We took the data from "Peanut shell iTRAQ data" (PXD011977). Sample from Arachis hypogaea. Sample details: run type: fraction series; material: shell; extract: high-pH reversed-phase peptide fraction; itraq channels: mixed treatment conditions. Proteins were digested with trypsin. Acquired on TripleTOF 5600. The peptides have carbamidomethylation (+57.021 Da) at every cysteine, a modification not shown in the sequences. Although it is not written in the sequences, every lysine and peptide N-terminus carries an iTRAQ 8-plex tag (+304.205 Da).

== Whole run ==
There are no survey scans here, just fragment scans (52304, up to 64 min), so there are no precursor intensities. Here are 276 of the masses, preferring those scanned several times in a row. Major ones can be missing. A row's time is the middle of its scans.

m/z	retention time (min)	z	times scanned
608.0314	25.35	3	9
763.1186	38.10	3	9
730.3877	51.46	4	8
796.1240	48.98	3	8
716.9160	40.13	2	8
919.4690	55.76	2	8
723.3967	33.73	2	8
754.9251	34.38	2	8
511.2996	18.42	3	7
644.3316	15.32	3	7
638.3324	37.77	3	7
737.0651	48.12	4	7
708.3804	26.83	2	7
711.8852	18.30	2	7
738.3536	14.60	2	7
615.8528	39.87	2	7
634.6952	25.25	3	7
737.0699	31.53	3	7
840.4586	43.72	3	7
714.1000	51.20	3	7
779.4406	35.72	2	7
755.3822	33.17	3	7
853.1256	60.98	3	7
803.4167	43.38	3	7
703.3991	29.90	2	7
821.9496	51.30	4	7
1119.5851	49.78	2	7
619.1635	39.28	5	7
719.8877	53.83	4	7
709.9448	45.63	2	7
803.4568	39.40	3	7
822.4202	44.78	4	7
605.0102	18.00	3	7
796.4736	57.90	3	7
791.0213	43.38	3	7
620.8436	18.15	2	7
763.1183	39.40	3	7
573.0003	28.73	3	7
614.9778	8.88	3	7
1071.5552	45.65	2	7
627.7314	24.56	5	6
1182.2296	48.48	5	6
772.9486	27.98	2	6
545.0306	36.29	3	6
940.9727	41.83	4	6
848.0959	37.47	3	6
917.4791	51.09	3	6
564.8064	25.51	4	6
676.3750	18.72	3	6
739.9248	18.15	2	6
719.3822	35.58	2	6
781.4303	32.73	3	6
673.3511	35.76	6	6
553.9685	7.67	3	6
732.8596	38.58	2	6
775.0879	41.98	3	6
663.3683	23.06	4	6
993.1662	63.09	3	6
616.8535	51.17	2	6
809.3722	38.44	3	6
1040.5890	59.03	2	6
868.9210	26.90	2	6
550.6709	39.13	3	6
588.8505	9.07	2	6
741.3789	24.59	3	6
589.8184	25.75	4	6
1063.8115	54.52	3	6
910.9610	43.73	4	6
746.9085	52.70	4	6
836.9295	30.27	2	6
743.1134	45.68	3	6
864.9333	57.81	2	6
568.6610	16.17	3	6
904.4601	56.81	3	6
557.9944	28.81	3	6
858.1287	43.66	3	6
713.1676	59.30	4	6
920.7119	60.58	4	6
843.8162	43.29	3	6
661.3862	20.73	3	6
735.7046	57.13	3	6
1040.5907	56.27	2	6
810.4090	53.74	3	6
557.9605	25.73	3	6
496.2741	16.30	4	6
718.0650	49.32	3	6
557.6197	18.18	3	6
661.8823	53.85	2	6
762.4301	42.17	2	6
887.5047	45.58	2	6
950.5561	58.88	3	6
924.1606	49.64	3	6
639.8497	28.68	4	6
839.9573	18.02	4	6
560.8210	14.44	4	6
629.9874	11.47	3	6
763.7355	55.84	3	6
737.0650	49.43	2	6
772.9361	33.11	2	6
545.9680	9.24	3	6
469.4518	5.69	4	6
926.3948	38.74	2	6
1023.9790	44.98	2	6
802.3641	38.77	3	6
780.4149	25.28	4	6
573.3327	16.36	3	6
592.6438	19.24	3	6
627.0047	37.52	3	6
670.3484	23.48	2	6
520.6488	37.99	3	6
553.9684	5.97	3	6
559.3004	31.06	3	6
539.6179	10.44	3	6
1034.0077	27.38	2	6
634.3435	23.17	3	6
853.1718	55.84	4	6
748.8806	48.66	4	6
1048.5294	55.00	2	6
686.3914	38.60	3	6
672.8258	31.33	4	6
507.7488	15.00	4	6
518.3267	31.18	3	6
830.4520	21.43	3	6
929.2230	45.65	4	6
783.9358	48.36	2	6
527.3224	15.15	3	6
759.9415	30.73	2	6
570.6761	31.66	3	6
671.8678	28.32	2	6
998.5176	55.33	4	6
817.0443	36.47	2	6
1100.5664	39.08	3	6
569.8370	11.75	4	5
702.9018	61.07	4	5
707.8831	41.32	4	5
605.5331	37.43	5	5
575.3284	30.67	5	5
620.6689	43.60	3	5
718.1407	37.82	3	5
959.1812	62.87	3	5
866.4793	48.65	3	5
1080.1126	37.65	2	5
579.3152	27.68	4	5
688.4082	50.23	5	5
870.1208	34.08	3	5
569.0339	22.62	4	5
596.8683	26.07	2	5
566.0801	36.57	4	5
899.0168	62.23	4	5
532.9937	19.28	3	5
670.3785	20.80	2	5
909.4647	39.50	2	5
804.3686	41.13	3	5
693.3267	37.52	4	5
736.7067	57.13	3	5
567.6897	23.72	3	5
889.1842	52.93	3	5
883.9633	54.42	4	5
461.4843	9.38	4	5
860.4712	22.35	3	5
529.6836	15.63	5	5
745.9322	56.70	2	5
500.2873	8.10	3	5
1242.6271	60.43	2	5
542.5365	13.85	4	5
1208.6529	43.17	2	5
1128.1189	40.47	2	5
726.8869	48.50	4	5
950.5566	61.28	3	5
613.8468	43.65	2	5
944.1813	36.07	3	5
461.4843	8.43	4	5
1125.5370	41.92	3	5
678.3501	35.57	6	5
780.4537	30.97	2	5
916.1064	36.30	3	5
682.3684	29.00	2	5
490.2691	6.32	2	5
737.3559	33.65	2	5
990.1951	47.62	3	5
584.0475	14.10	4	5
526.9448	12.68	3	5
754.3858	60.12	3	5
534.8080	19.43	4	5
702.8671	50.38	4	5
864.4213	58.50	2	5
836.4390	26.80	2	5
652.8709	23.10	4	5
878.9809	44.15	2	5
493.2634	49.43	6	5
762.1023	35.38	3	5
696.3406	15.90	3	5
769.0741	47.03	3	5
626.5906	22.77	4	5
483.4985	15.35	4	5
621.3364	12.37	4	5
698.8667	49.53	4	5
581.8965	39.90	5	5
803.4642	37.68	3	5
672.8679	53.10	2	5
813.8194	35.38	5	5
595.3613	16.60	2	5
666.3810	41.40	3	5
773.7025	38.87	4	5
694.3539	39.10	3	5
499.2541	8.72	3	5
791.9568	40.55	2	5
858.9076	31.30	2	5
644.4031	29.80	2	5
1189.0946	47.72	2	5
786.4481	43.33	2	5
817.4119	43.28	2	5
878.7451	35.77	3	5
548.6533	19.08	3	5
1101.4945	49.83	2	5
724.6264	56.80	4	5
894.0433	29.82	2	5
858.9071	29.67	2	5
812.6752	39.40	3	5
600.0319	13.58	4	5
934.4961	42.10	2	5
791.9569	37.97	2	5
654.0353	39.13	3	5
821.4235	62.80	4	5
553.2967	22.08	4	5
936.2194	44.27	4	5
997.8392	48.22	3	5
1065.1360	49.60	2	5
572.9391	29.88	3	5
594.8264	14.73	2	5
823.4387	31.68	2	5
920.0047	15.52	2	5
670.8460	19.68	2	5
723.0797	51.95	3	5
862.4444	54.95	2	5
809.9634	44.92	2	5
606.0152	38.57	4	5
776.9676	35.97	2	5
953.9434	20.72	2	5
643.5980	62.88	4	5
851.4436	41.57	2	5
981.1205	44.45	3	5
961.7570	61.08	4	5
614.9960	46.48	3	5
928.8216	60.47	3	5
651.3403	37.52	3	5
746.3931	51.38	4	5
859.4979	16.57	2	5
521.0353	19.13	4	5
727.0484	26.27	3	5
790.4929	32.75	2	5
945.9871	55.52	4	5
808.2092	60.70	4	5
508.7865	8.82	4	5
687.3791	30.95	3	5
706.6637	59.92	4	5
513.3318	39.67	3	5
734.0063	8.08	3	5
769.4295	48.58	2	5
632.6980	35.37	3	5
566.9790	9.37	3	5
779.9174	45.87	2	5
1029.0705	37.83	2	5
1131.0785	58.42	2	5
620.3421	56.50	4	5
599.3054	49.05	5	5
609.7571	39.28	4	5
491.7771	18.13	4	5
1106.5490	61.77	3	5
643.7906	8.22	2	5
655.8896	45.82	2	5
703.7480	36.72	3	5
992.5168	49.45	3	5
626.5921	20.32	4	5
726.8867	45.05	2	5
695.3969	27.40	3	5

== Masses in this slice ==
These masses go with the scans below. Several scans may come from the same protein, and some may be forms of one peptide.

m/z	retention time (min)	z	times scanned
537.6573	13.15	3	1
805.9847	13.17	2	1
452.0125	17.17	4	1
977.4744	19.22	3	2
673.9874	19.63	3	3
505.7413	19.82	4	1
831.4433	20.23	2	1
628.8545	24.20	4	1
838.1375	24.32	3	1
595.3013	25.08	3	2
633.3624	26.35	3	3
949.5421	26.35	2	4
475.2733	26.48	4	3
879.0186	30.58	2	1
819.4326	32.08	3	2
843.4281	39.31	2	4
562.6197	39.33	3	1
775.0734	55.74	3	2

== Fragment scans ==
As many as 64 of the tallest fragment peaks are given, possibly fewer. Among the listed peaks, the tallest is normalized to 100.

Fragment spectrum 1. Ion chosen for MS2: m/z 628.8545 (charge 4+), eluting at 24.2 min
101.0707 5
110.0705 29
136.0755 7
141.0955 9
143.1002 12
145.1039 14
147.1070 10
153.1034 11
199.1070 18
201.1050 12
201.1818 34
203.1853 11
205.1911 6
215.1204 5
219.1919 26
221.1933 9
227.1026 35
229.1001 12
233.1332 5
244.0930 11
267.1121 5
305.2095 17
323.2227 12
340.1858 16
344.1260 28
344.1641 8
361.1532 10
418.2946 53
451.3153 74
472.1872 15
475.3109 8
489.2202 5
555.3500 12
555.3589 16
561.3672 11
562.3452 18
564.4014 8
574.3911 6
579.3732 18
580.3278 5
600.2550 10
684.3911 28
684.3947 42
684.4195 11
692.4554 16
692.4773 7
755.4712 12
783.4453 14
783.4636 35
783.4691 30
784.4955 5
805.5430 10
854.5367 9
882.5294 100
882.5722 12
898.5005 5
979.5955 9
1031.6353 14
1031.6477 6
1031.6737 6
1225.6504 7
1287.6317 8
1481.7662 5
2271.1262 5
Plausible peptides:
1. IHEVVPMDQQPELLQK 0.99
Ion assignments: 451.32 [y1], 579.37 [y2], 692.46 [y3], 805.54 [y4], 1031.64 [y6], 418.29 [b1], 555.36 [b2], 684.39 [b3], 783.47 [b4], 882.53 [b5], 1225.65 [b8], 1481.77 [b10], 561.37 [y2-H2O], 562.35 [y2-NH3], 755.47 [a4], 854.54 [a5], 199.11 [internal-PE-CO], 201.11 [internal-PM-CO], 227.10 [internal-PE], 229.10 [internal-PM], 244.09 [internal-DQ], 340.19 [internal-PEL], 344.13 [internal-PMD], 472.19 [internal-PMDQ], 101.07 [imm(Q)], 110.07 [imm(H)], 305.21 [tag ion]

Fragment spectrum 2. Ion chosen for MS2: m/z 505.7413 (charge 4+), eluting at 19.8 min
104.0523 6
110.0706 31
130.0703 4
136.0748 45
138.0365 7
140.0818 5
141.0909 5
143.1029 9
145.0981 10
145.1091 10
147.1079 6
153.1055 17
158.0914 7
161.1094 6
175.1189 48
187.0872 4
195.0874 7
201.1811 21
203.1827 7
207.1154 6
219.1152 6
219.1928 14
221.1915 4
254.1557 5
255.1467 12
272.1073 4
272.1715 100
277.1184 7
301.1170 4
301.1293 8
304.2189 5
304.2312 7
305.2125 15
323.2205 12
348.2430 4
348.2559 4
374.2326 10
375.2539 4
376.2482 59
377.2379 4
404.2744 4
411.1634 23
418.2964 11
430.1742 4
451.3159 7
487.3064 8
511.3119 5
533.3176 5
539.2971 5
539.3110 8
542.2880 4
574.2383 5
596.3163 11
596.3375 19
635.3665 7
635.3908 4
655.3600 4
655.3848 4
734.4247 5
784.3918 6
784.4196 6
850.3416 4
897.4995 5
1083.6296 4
Plausible peptides:
1. AYGMTAFEYHGTDPR 0.90
Ion assignments: 175.12 [y1], 272.17 [y2], 376.25 [b1], 539.31 [b2], 596.34 [b3], 158.09 [y1-NH3], 255.15 [y2-NH3], 348.26 [a1], 511.31 [a2], 195.09 [internal-HG], 277.12 [internal-FE], 301.13 [internal-YH], 411.16 [internal-HGTD], 430.17 [internal-EYH], 104.05 [imm(M)], 110.07 [imm(H)], 136.07 [imm(Y)], 305.21 [tag ion]

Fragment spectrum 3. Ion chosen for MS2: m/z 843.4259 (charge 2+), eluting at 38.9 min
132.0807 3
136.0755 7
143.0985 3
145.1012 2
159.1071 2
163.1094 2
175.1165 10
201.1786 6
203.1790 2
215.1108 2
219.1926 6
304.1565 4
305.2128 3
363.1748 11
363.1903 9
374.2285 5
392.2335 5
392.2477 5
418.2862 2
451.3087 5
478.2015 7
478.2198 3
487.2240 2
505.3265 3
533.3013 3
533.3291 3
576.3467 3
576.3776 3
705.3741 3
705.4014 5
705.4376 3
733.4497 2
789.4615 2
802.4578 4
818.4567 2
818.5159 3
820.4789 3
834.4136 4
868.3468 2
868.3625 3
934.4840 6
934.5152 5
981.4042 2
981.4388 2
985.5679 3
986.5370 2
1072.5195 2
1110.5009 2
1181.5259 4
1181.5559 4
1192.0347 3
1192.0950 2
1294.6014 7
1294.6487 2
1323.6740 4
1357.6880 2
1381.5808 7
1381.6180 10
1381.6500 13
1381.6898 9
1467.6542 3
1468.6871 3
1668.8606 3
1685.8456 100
Plausible peptides:
1. SLAEIFQDDMGR 0.99
Ion assignments: 175.12 [y1], 363.17 [y3], 478.20 [y4], 868.36 [y7], 981.44 [y8], 1110.50 [y9], 1181.53 [y10], 1294.60 [y11], 392.25 [b1], 505.33 [b2], 705.40 [b4], 1323.67 [b9], 215.11 [y2-NH3], 834.41 [parent-H2O++], 1685.85 [parent], 305.21 [tag ion]

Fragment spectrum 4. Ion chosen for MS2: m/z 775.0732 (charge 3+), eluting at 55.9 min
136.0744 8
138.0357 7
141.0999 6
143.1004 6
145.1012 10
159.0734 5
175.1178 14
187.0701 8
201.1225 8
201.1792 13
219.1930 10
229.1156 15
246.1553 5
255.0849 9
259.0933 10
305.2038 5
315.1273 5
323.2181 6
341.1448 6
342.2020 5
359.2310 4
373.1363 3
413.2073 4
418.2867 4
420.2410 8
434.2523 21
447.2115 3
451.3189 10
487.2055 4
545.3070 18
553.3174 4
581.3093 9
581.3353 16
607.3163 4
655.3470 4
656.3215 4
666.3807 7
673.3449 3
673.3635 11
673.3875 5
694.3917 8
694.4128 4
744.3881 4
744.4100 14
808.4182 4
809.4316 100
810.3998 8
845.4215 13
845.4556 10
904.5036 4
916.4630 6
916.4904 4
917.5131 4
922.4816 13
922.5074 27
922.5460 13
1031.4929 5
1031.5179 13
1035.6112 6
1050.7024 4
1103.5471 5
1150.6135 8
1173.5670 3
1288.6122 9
Plausible peptides:
1. EFLDLIDAADATAQGEIAR 0.99
Ion assignments: 175.12 [y1], 246.16 [y2], 545.31 [y5], 673.36 [y6], 744.41 [y7], 845.46 [y8], 916.49 [y9], 1031.52 [y10], 1173.57 [y12], 1288.61 [y13], 434.25 [b1], 694.41 [b3], 809.43 [b4], 922.51 [b5], 1035.61 [b6], 1150.61 [b7], 655.35 [y6-H2O], 904.50 [b5-H2O], 187.07 [internal-DA], 315.13 [internal-QGE], 342.20 [internal-LDL], 373.14 [internal-DAAD]

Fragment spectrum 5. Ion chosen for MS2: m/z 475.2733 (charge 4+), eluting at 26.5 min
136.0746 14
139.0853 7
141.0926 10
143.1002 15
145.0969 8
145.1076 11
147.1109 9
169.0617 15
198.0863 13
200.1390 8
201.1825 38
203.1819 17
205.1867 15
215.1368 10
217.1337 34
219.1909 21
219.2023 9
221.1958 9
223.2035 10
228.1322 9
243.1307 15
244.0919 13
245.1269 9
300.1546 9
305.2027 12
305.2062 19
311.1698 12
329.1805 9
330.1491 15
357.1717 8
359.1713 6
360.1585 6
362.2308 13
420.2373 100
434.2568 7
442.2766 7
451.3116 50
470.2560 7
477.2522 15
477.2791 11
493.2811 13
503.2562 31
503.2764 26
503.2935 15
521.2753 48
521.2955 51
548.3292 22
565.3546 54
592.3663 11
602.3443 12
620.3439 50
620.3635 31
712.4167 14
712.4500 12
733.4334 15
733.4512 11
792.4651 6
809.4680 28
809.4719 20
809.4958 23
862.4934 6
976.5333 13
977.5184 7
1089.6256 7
Plausible peptides:
1. DTVLEGGIPFNK 0.99
Ion assignments: 451.31 [y1], 565.35 [y2], 712.42 [y3], 809.47 [y4], 420.24 [b1], 521.30 [b2], 620.36 [b3], 733.43 [b4], 862.49 [b5], 976.53 [b7], 1089.63 [b8], 548.33 [y2-NH3], 792.47 [y4-NH3], 503.28 [b2-H2O], 602.34 [b3-H2O], 493.28 [a2], 592.37 [a3], 228.13 [internal-GGI], 244.09 [internal-EGG], 300.15 [internal-LEG], 359.17 [internal-PFN]

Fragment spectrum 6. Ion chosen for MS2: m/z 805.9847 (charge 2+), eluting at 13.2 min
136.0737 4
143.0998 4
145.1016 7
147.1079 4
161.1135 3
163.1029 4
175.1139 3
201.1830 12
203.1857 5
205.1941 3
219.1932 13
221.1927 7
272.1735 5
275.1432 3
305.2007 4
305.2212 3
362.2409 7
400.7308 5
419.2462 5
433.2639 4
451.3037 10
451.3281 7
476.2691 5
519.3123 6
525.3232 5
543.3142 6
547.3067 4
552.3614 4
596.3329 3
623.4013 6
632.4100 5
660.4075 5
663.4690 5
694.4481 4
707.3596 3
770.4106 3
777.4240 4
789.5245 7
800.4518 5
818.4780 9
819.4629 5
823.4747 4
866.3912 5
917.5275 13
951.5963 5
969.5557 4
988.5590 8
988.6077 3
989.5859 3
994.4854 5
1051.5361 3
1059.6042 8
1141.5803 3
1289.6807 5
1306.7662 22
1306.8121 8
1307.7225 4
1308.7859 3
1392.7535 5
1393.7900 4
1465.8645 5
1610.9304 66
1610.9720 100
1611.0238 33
Plausible peptides:
1. GGGALSAVAATK 0.99
Ion assignments: 552.36 [y2], 623.40 [y3], 694.45 [y4], 951.60 [y7], 362.24 [b1], 476.27 [b3], 547.31 [b4], 660.41 [b5], 818.48 [b7], 917.53 [b8], 988.56 [b9], 1059.60 [b10], 800.45 [b7-H2O], 1610.97 [parent]

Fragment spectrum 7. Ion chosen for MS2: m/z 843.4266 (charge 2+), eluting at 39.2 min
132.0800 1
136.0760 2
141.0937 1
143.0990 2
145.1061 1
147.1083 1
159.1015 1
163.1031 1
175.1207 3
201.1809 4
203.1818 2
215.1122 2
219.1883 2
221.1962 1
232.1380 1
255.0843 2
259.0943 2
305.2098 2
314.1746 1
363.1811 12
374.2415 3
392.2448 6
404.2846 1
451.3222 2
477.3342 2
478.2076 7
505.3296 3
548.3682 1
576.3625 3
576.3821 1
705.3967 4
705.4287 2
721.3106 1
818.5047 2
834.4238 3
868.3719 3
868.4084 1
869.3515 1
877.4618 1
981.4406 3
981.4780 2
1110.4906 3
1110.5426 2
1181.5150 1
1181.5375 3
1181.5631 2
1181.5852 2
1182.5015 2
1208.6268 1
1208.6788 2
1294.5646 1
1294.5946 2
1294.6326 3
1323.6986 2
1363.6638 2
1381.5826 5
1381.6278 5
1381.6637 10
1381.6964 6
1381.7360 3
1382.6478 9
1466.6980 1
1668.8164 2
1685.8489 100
The same precursor as scan 3 and at about the same time. Recurring here: that scan's y1, y3, y4, y7, y8, y9, y10 and y11.
Plausible peptides:
1. SLAEIFQDDMGR 0.99
Ion assignments: 175.12 [y1], 232.14 [y2], 363.18 [y3], 478.21 [y4], 868.37 [y7], 981.44 [y8], 1110.49 [y9], 1181.52 [y10], 1294.59 [y11], 392.24 [b1], 505.33 [b2], 576.36 [b3], 705.40 [b4], 818.50 [b5], 1208.63 [b8], 1323.70 [b9], 215.11 [y2-NH3], 477.33 [a2], 548.37 [a3], 834.42 [parent-H2O++], 1685.85 [parent], 305.21 [tag ion]

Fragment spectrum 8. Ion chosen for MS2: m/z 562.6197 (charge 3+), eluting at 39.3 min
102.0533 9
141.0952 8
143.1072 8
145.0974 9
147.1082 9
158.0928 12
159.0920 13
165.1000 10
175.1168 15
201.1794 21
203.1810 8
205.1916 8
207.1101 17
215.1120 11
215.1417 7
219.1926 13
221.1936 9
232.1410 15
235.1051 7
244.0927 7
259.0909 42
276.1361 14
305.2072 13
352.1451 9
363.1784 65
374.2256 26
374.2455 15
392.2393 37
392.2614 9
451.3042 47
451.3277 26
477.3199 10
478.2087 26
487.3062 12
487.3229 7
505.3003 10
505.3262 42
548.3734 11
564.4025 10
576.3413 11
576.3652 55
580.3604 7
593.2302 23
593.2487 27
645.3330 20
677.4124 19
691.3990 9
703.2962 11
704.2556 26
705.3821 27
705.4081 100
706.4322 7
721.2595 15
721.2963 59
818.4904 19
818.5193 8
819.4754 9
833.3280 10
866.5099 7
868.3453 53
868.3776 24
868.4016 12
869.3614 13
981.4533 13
Same neutral mass as scan 3, in a different charge state and at about the same time. Shared peaks include scan 3's b1, b2, b4, y1, y3, y4, y7 and y8.
Plausible peptides:
1. SLAEIFQDDMGR 0.99
Ion assignments: 175.12 [y1], 232.14 [y2], 363.18 [y3], 478.21 [y4], 593.23 [y5], 721.30 [y6], 868.38 [y7], 981.45 [y8], 392.24 [b1], 505.33 [b2], 576.37 [b3], 705.41 [b4], 818.49 [b5], 158.09 [y1-NH3], 215.11 [y2-NH3], 703.30 [y6-H2O], 704.26 [y6-NH3], 352.15 [y6-H2O++], 487.32 [b2-H2O], 548.37 [a3], 677.41 [a4], 244.09 [internal-QD], 276.14 [internal-FQ], 102.05 [imm(E)]

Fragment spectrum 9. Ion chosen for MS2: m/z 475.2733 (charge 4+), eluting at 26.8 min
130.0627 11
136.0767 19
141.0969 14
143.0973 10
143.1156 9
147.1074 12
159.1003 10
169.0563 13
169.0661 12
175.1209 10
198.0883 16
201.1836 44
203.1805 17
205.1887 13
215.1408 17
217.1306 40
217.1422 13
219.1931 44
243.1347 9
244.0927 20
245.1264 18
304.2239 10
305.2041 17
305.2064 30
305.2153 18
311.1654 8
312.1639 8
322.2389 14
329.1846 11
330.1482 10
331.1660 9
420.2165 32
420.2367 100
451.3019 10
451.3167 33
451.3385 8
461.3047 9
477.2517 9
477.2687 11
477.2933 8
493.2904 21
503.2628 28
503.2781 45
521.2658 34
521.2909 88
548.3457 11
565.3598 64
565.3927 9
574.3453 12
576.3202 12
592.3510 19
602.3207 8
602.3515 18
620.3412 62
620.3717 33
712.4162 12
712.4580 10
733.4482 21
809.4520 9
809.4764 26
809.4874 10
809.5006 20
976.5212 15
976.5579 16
Same precursor as scan 5 and at about the same time. Shared peaks include that scan's b1, b2, b4, b7, y1, y2, y3 and y4.
Plausible peptides:
1. DTVLEGGIPFNK 0.99
Ion assignments: 451.32 [y1], 565.36 [y2], 712.42 [y3], 809.49 [y4], 420.24 [b1], 521.29 [b2], 733.45 [b4], 976.52 [b7], 503.28 [b2-H2O], 602.35 [b3-H2O], 493.29 [a2], 592.35 [a3], 244.09 [internal-EGG]

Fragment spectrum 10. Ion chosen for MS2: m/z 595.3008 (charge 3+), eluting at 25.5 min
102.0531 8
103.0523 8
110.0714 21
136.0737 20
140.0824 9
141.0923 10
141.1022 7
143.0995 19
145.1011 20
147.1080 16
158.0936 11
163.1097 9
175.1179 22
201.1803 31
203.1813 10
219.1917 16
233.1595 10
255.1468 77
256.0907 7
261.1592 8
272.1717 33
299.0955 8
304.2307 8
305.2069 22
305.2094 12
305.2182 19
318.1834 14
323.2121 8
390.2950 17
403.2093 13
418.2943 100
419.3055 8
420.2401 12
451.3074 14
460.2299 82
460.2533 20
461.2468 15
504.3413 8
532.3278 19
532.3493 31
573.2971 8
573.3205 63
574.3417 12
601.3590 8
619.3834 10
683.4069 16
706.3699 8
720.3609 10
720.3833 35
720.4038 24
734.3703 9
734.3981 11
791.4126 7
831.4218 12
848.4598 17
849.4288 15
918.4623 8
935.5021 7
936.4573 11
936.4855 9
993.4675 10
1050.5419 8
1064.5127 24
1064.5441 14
Plausible peptides:
1. INSN[Deamidated]GGSEFLGMPR 0.98
Ion assignments: 175.12 [y1], 272.17 [y2], 403.21 [y3], 460.23 [y4], 573.32 [y5], 720.38 [y6], 849.43 [y7], 936.46 [y8], 993.47 [y9], 418.29 [b1], 532.35 [b2], 619.38 [b3], 734.40 [b4], 791.41 [b5], 1064.51 [b8], 158.09 [y1-NH3], 255.15 [y2-NH3], 601.36 [b3-H2O], 831.42 [b6-NH3], 918.46 [b7-NH3], 390.30 [a1], 504.34 [a2], 261.16 [internal-FL], 102.05 [imm(E)], 305.21 [tag ion]

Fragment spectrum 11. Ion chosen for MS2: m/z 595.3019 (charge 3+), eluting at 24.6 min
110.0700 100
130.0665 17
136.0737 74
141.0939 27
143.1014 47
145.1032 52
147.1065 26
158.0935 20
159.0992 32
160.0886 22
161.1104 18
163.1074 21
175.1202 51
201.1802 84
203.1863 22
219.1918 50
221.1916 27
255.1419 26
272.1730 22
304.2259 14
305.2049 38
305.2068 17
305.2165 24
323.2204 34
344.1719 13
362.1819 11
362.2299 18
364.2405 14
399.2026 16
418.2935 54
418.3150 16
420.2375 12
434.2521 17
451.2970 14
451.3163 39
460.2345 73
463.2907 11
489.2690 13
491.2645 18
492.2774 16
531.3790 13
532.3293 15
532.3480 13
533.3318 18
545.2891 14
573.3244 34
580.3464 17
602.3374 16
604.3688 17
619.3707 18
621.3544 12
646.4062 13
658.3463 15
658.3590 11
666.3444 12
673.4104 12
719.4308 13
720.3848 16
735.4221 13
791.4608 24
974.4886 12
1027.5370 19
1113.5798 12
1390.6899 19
The same precursor as scan 10. Shared peaks include scan 10's b1, b2, b3, y1, y2, y4, y5 and y6.
Plausible peptides:
1. INSN[Deamidated]GGSEFLGMPR 0.80
Ion assignments: 175.12 [y1], 272.17 [y2], 460.23 [y4], 573.32 [y5], 720.38 [y6], 418.29 [b1], 532.35 [b2], 619.37 [b3], 158.09 [y1-NH3], 255.14 [y2-NH3], 602.34 [b3-NH3]

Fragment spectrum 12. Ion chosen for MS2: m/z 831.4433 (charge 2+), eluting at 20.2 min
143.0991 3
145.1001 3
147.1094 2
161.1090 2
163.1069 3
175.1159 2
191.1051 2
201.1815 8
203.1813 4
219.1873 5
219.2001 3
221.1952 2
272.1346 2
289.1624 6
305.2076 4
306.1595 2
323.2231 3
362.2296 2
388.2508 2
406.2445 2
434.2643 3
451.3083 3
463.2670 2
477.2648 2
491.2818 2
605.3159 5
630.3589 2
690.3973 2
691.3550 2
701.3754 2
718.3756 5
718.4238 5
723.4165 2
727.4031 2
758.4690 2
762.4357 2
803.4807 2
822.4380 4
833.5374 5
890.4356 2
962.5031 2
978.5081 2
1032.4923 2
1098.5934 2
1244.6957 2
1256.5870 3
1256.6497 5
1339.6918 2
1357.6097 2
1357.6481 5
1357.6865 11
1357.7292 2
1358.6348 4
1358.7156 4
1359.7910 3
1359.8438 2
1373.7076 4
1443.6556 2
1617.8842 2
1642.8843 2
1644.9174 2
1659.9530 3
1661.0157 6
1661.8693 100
Plausible peptides:
1. TGTYYAAVIENR 0.90
Ion assignments: 175.12 [y1], 289.16 [y2], 630.36 [y5], 1256.65 [y11], 727.40 [b4], 1244.70 [b9], 1373.71 [b10], 272.13 [y2-NH3], 822.44 [parent-H2O++]

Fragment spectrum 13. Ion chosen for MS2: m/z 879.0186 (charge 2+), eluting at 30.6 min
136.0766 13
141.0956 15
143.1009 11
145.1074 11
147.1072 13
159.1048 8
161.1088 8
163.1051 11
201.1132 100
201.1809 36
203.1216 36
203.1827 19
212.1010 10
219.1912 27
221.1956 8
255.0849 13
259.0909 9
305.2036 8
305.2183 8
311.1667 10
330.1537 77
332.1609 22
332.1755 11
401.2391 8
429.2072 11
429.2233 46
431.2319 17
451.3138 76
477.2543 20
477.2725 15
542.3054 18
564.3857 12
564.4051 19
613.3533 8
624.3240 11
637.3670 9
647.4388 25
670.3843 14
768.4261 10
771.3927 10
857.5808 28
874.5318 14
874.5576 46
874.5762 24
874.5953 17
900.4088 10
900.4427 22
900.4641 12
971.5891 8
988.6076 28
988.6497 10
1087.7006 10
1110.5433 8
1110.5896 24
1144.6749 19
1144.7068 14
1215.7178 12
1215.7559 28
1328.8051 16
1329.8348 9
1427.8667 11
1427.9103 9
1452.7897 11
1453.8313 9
Plausible peptides:
1. GDFFEPLPVK 0.90
Ion assignments: 451.31 [y1], 647.44 [y3], 857.58 [y5], 477.25 [b2], 624.32 [b3], 771.39 [b4], 900.44 [b5], 1110.59 [b7]

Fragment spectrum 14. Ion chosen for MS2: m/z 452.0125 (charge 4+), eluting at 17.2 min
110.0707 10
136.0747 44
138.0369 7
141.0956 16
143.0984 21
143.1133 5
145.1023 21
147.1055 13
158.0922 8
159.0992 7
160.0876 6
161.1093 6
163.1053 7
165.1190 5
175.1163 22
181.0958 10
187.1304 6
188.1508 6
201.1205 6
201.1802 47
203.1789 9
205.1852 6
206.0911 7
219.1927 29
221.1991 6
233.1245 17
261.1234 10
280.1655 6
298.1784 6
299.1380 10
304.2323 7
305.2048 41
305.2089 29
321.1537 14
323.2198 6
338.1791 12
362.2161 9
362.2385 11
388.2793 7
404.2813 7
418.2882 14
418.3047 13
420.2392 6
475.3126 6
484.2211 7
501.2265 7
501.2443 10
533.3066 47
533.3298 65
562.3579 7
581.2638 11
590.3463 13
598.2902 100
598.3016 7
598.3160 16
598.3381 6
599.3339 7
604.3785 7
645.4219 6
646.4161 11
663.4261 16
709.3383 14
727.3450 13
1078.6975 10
Plausible peptides:
1. LDLKEPYYR 0.99
Ion assignments: 175.12 [y1], 338.18 [y2], 501.24 [y3], 598.30 [y4], 727.35 [y5], 418.30 [b1], 533.33 [b2], 646.42 [b3], 1078.70 [b4], 604.38 [b5++], 158.09 [y1-NH3], 321.15 [y2-NH3], 484.22 [y3-NH3], 581.26 [y4-NH3], 709.34 [y5-H2O], 136.07 [imm(Y)]

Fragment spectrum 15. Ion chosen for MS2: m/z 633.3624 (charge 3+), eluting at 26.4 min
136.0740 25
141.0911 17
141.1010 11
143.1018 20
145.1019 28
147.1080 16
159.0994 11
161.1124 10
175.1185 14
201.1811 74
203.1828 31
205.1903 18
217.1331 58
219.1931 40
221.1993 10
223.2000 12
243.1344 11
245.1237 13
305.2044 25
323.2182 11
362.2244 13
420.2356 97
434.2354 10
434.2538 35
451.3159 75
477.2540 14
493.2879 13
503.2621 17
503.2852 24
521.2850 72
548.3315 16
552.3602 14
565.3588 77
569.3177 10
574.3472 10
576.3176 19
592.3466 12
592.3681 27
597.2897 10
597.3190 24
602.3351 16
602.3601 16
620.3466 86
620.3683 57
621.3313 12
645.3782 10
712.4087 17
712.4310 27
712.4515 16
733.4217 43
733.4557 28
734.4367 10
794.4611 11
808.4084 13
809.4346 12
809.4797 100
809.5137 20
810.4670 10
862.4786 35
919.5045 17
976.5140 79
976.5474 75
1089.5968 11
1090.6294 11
Same neutral mass as scan 5, in a different charge state and at about the same time. The peaks in common include scan 5's b1, b2, b5, b7, y1, y2, y3 and y4.
Plausible peptides:
1. DTVLEGGIPFNK 0.99
Ion assignments: 451.32 [y1], 565.36 [y2], 712.43 [y3], 809.48 [y4], 420.24 [b1], 521.29 [b2], 620.35 [b3], 862.48 [b5], 919.50 [b6], 976.51 [b7], 1089.60 [b8], 548.33 [y2-NH3], 503.29 [b2-H2O], 602.34 [b3-H2O], 493.29 [a2], 592.37 [a3], 243.13 [internal-LE]

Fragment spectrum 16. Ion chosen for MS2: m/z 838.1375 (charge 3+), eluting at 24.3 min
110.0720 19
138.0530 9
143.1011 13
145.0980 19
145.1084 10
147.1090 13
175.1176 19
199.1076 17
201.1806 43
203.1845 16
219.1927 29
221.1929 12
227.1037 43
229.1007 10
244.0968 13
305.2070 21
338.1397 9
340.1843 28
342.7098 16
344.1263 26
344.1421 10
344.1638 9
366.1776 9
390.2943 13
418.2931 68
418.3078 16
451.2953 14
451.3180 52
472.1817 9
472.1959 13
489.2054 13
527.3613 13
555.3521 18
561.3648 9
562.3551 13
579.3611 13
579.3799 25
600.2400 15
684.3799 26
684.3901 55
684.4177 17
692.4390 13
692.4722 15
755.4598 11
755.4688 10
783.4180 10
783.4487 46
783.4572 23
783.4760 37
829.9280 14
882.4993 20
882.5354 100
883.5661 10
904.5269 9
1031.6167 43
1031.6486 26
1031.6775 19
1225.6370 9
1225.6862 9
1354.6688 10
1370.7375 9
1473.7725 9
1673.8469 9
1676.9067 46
The same neutral mass as scan 1, in a different charge state and at about the same time. Shared peaks include that scan's b3, b4, b5, b8, y1, y2, y3 and y6.
Plausible peptides:
1. IHEVVPMDQQPELLQK 0.99
Ion assignments: 451.32 [y1], 579.38 [y2], 692.47 [y3], 1031.65 [y6], 418.29 [b1], 555.35 [b2], 684.39 [b3], 783.48 [b4], 882.54 [b5], 1225.64 [b8], 561.36 [y2-H2O], 562.36 [y2-NH3], 390.29 [a1], 527.36 [a2], 755.47 [a4], 340.18 [internal-PEL], 344.13 [internal-PMD], 366.18 [internal-HEV], 110.07 [imm(H)]

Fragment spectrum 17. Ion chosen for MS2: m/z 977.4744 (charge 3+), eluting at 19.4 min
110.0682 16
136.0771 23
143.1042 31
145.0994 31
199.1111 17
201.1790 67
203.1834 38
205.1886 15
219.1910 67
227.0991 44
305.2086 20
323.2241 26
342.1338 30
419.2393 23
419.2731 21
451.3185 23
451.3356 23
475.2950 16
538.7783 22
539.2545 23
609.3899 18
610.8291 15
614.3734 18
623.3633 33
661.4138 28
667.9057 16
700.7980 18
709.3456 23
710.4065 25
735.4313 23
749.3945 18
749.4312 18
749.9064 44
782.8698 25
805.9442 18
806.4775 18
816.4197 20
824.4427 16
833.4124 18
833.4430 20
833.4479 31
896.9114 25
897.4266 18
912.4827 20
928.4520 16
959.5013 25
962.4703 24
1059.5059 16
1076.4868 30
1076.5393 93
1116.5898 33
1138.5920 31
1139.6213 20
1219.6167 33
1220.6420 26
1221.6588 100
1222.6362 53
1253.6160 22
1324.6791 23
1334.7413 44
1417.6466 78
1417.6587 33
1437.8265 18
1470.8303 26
Plausible peptides:
1. RGAEDENPEDFIDPETTSGDK 0.99
Ion assignments: 451.32 [y1], 623.36 [y3], 710.41 [y4], 912.48 [y6], 1138.59 [y8], 1253.62 [y9], 833.44 [b5], 962.47 [b6], 1076.54 [b7], 1417.65 [b10], 782.87 [b11++], 896.91 [b13++], 816.42 [b5-NH3], 1059.51 [b7-NH3]

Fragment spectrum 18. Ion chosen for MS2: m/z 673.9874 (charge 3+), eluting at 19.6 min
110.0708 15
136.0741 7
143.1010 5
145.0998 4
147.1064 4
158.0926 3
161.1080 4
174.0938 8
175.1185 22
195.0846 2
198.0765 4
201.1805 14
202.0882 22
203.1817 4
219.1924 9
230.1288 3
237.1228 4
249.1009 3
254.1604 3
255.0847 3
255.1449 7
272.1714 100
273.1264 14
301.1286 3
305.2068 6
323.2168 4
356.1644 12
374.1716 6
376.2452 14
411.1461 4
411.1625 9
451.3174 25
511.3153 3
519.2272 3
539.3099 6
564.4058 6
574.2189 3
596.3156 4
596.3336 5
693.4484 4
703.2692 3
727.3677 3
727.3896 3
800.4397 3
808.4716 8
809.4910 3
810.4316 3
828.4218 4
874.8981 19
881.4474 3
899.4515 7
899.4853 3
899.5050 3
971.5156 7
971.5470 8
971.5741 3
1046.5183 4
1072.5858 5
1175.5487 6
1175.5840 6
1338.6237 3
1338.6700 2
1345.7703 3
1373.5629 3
The same neutral mass as scan 2, at another charge and at about the same time. Shared peaks include that scan's b1, b2, b3, y1 and y2.
Plausible peptides:
1. AYGMTAFEYHGTDPR 0.99
Ion assignments: 175.12 [y1], 272.17 [y2], 376.25 [b1], 539.31 [b2], 596.33 [b3], 727.37 [b4], 828.42 [b5], 899.45 [b6], 1046.52 [b7], 1175.58 [b8], 1338.62 [b9], 874.90 [b13++], 158.09 [y1-NH3], 254.16 [y2-H2O], 255.14 [y2-NH3], 881.45 [b6-H2O], 511.32 [a2], 301.13 [internal-YH], 411.16 [internal-HGTD], 110.07 [imm(H)], 136.07 [imm(Y)]

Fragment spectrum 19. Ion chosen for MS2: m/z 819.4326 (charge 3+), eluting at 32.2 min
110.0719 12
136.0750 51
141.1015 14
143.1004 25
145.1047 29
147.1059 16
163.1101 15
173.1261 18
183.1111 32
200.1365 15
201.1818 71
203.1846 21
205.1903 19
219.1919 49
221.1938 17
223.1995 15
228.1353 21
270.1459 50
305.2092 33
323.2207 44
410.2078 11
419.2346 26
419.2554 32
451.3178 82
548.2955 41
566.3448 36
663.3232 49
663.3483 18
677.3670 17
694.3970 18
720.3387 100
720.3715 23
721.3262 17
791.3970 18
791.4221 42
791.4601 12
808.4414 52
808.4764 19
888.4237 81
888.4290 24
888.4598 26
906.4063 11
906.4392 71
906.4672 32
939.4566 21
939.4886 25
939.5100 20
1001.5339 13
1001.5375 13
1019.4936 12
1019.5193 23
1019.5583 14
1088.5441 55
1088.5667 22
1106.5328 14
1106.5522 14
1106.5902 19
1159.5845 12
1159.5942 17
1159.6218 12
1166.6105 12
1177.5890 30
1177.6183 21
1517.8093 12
Plausible peptides:
1. NEDGVSLSALNLMNQDK 0.99
Ion assignments: 451.32 [y1], 566.34 [y2], 694.40 [y3], 808.44 [y4], 939.49 [y5], 1166.61 [y7], 419.26 [b1], 548.30 [b2], 663.32 [b3], 720.34 [b4], 906.44 [b6], 1019.52 [b7], 1106.55 [b8], 1177.59 [b9], 1517.81 [b12], 677.37 [y3-NH3], 791.42 [y4-NH3], 888.43 [b6-H2O], 1001.53 [b7-H2O], 1088.54 [b8-H2O], 1159.59 [b9-H2O], 200.14 [internal-LN-CO], 228.14 [internal-LN], 305.21 [tag ion]

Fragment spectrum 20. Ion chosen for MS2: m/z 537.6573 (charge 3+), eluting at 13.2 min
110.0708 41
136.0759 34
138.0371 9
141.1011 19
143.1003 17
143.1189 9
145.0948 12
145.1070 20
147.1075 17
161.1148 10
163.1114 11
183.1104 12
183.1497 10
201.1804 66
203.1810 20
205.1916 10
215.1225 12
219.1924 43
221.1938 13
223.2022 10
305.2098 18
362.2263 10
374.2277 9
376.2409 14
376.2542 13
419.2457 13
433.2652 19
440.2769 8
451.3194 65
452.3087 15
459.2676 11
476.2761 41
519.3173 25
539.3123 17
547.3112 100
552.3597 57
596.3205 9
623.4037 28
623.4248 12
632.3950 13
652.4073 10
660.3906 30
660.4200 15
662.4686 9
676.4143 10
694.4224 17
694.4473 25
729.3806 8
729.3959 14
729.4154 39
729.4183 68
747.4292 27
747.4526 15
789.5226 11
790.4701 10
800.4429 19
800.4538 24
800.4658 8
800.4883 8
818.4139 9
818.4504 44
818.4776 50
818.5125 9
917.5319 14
Same neutral mass as scan 6, at another charge and at about the same time. Shared peaks include scan 6's b3, b4, b7, b8, y2, y3 and y4.
Plausible peptides:
1. GGGALSAVAATK 0.99
Ion assignments: 451.32 [y1], 552.36 [y2], 623.40 [y3], 694.45 [y4], 476.28 [b3], 547.31 [b4], 660.39 [b5], 747.43 [b6], 818.48 [b7], 917.53 [b8], 729.42 [b6-H2O], 800.45 [b7-H2O], 519.32 [a4], 790.47 [a7], 305.21 [tag ion]

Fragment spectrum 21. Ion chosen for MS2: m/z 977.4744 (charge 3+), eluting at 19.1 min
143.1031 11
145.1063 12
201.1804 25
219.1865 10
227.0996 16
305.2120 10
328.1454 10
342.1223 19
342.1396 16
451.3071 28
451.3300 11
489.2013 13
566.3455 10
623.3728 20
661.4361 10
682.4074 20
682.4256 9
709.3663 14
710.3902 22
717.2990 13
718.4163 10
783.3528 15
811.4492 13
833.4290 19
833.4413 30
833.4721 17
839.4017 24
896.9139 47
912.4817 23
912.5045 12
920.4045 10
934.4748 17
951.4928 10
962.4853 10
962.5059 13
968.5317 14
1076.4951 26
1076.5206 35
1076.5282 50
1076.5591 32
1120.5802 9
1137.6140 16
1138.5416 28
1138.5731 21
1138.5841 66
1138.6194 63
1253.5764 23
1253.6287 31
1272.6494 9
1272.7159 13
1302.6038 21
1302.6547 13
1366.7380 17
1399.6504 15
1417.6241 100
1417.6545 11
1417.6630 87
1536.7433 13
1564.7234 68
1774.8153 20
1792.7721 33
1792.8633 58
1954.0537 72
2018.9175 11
Same precursor as scan 17 and at about the same time. Recurring here: that scan's b6, b7, b10, b13++, y3, y4, y8 and y9.
Plausible peptides:
1. RGAEDENPEDFIDPETTSGDK 0.99
Ion assignments: 566.35 [y2], 623.37 [y3], 710.39 [y4], 811.45 [y5], 912.50 [y6], 1138.58 [y8], 1253.63 [y9], 718.42 [b4], 833.44 [b5], 962.49 [b6], 1076.53 [b7], 1302.60 [b9], 1417.65 [b10], 1564.72 [b11], 839.40 [b12++], 1792.86 [b13], 896.91 [b13++], 2018.92 [b15], 1120.58 [y8-H2O], 1399.65 [b10-H2O], 1774.82 [b13-H2O], 489.20 [internal-PEDF], 305.21 [tag ion]

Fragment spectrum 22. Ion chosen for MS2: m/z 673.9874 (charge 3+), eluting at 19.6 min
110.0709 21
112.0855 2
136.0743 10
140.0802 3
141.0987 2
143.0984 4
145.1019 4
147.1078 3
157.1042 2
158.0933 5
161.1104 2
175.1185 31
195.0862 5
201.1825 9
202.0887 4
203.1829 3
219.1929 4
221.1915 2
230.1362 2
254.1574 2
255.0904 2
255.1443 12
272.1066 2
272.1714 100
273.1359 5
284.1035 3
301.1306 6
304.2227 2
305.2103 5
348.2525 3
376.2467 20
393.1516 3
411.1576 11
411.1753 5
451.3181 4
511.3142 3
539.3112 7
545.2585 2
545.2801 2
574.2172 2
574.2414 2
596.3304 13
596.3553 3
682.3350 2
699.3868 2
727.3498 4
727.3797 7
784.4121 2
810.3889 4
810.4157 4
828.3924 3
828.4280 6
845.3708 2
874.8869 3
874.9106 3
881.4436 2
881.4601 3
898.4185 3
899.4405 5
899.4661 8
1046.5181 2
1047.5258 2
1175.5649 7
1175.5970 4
The same precursor as scan 18 and at about the same time. Recurring here: that scan's b4, b5, b6, b7, b8, b13++, y1 and y2.
Plausible peptides:
1. AYGMTAFEYHGTDPR 0.99
Ion assignments: 175.12 [y1], 272.17 [y2], 545.26 [y5], 273.14 [y5++], 682.34 [y6], 376.25 [b1], 539.31 [b2], 596.33 [b3], 727.38 [b4], 828.43 [b5], 899.47 [b6], 1046.52 [b7], 1175.56 [b8], 874.89 [b13++], 158.09 [y1-NH3], 255.14 [y2-NH3], 810.42 [b5-H2O], 881.44 [b6-H2O], 348.25 [a1], 511.31 [a2], 195.09 [internal-HG], 301.13 [internal-YH], 411.16 [internal-HGTD], 110.07 [imm(H)], 112.09 [imm(R-NH3)], 136.07 [imm(Y)], 305.21 [tag ion]

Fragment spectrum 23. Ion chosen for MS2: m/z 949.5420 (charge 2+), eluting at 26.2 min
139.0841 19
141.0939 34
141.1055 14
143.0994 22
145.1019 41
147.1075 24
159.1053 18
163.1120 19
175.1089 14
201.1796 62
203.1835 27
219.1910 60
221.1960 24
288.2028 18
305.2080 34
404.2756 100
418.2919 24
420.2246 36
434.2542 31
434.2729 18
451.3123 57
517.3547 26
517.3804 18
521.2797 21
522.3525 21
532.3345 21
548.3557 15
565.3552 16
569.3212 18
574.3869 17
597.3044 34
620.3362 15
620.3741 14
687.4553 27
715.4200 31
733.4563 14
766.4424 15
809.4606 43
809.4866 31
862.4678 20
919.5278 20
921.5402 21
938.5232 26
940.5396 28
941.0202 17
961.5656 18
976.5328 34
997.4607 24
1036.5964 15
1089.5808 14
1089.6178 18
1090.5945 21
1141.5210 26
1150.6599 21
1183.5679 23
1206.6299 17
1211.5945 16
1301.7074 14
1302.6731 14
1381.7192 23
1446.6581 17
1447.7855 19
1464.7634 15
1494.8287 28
Same neutral mass as scan 15, in a different charge state and at about the same time. The peaks in common include that scan's b2, b5, b7, b8, y1, y2 and y4.
Plausible peptides:
1. DTVLEGGIPFNK 0.99
Ion assignments: 451.31 [y1], 565.36 [y2], 809.49 [y4], 1036.60 [y7], 521.28 [b2], 862.47 [b5], 976.53 [b7], 1089.62 [b8], 1447.79 [b11], 715.42 [b4-H2O], 940.54 [parent-H2O++], 941.02 [parent-NH3++], 305.21 [tag ion]

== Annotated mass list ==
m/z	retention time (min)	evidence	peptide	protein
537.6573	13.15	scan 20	GGGALSAVAATK	Signal recognition particle 54 kDa protein (A0A444YZJ2)
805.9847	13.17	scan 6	GGGALSAVAATK	Signal recognition particle 54 kDa protein (A0A444YZJ2)
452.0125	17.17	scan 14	LDLKEPYYR	type I protein arginine methyltransferase (A0A445DIK1)
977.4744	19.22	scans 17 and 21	RGAEDENPEDFIDPETTSGDK	Valine--tRNA ligase, mitochondrial (A0A445B1V1)
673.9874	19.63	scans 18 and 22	AYGMTAFEYHGTDPR	caffeate O-methyltransferase (A0A445B683)
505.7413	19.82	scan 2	AYGMTAFEYHGTDPR	caffeate O-methyltransferase (A0A445B683)
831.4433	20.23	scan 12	TGTYYAAVIENR	type I protein arginine methyltransferase (A0A445DIK1)
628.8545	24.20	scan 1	IHEVVPMDQQPELLQK	Signal recognition particle 54 kDa protein (A0A444YZJ2)
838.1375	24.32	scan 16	IHEVVPMDQQPELLQK	Signal recognition particle 54 kDa protein (A0A444YZJ2)
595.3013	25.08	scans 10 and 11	INSN[Deamidated]GGSEFLGMPR	Valine--tRNA ligase, mitochondrial (A0A445B1V1)
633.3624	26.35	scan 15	DTVLEGGIPFNK	caffeate O-methyltransferase (A0A445B683)
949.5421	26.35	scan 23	DTVLEGGIPFNK	caffeate O-methyltransferase (A0A445B683)
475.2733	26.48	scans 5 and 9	DTVLEGGIPFNK	caffeate O-methyltransferase (A0A445B683)
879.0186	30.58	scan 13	GDFFEPLPVK	Uncharacterized protein (A0A444YJA2)
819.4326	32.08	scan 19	NEDGVSLSALNLMNQDK	caffeate O-methyltransferase (A0A445B683)
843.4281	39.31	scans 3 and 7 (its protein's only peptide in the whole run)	SLAEIFQDDMGR	PUM-HD domain-containing protein (A0A445BVE3) (rests on one peptide)
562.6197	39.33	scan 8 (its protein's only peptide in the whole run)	SLAEIFQDDMGR	PUM-HD domain-containing protein (A0A445BVE3) (rests on one peptide)
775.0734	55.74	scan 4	EFLDLIDAADATAQGEIAR	Uncharacterized protein (A0A444YJA2)

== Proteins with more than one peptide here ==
- Scans 1, 6, 16 and 20: 2 peptides of Signal recognition particle 54 kDa protein (Ahy_B05g074560, A0A444YZJ2). These scans cover residues 256-267 and 307-322 of its 464 residues.
- Scans 2, 5, 9, 15, 18, 19, 22 and 23: 3 peptides of caffeate O-methyltransferase (Ahy_A10g048910, A0A445B683). These scans cover residues 118-134 and 145-171 of its 365 residues.
- Scans 4 and 13: 2 peptides of Uncharacterized protein (Ahy_B06g080848, A0A444YJA2). These scans cover residues 457-466 and 1018-1036 of its 1353 residues.
- Scans 10, 17 and 21: 2 peptides of Valine--tRNA ligase, mitochondrial (Ahy_A10g047195, A0A445B1V1). These scans cover residues 62-82 and 406-419 of its 1047 residues. Scan 11 may belong here too.
- Scans 12 and 14: 2 peptides of type I protein arginine methyltransferase (Ahy_A04g020799, A0A445DIK1). These scans cover residues 178-189 and 487-495 of its 550 residues.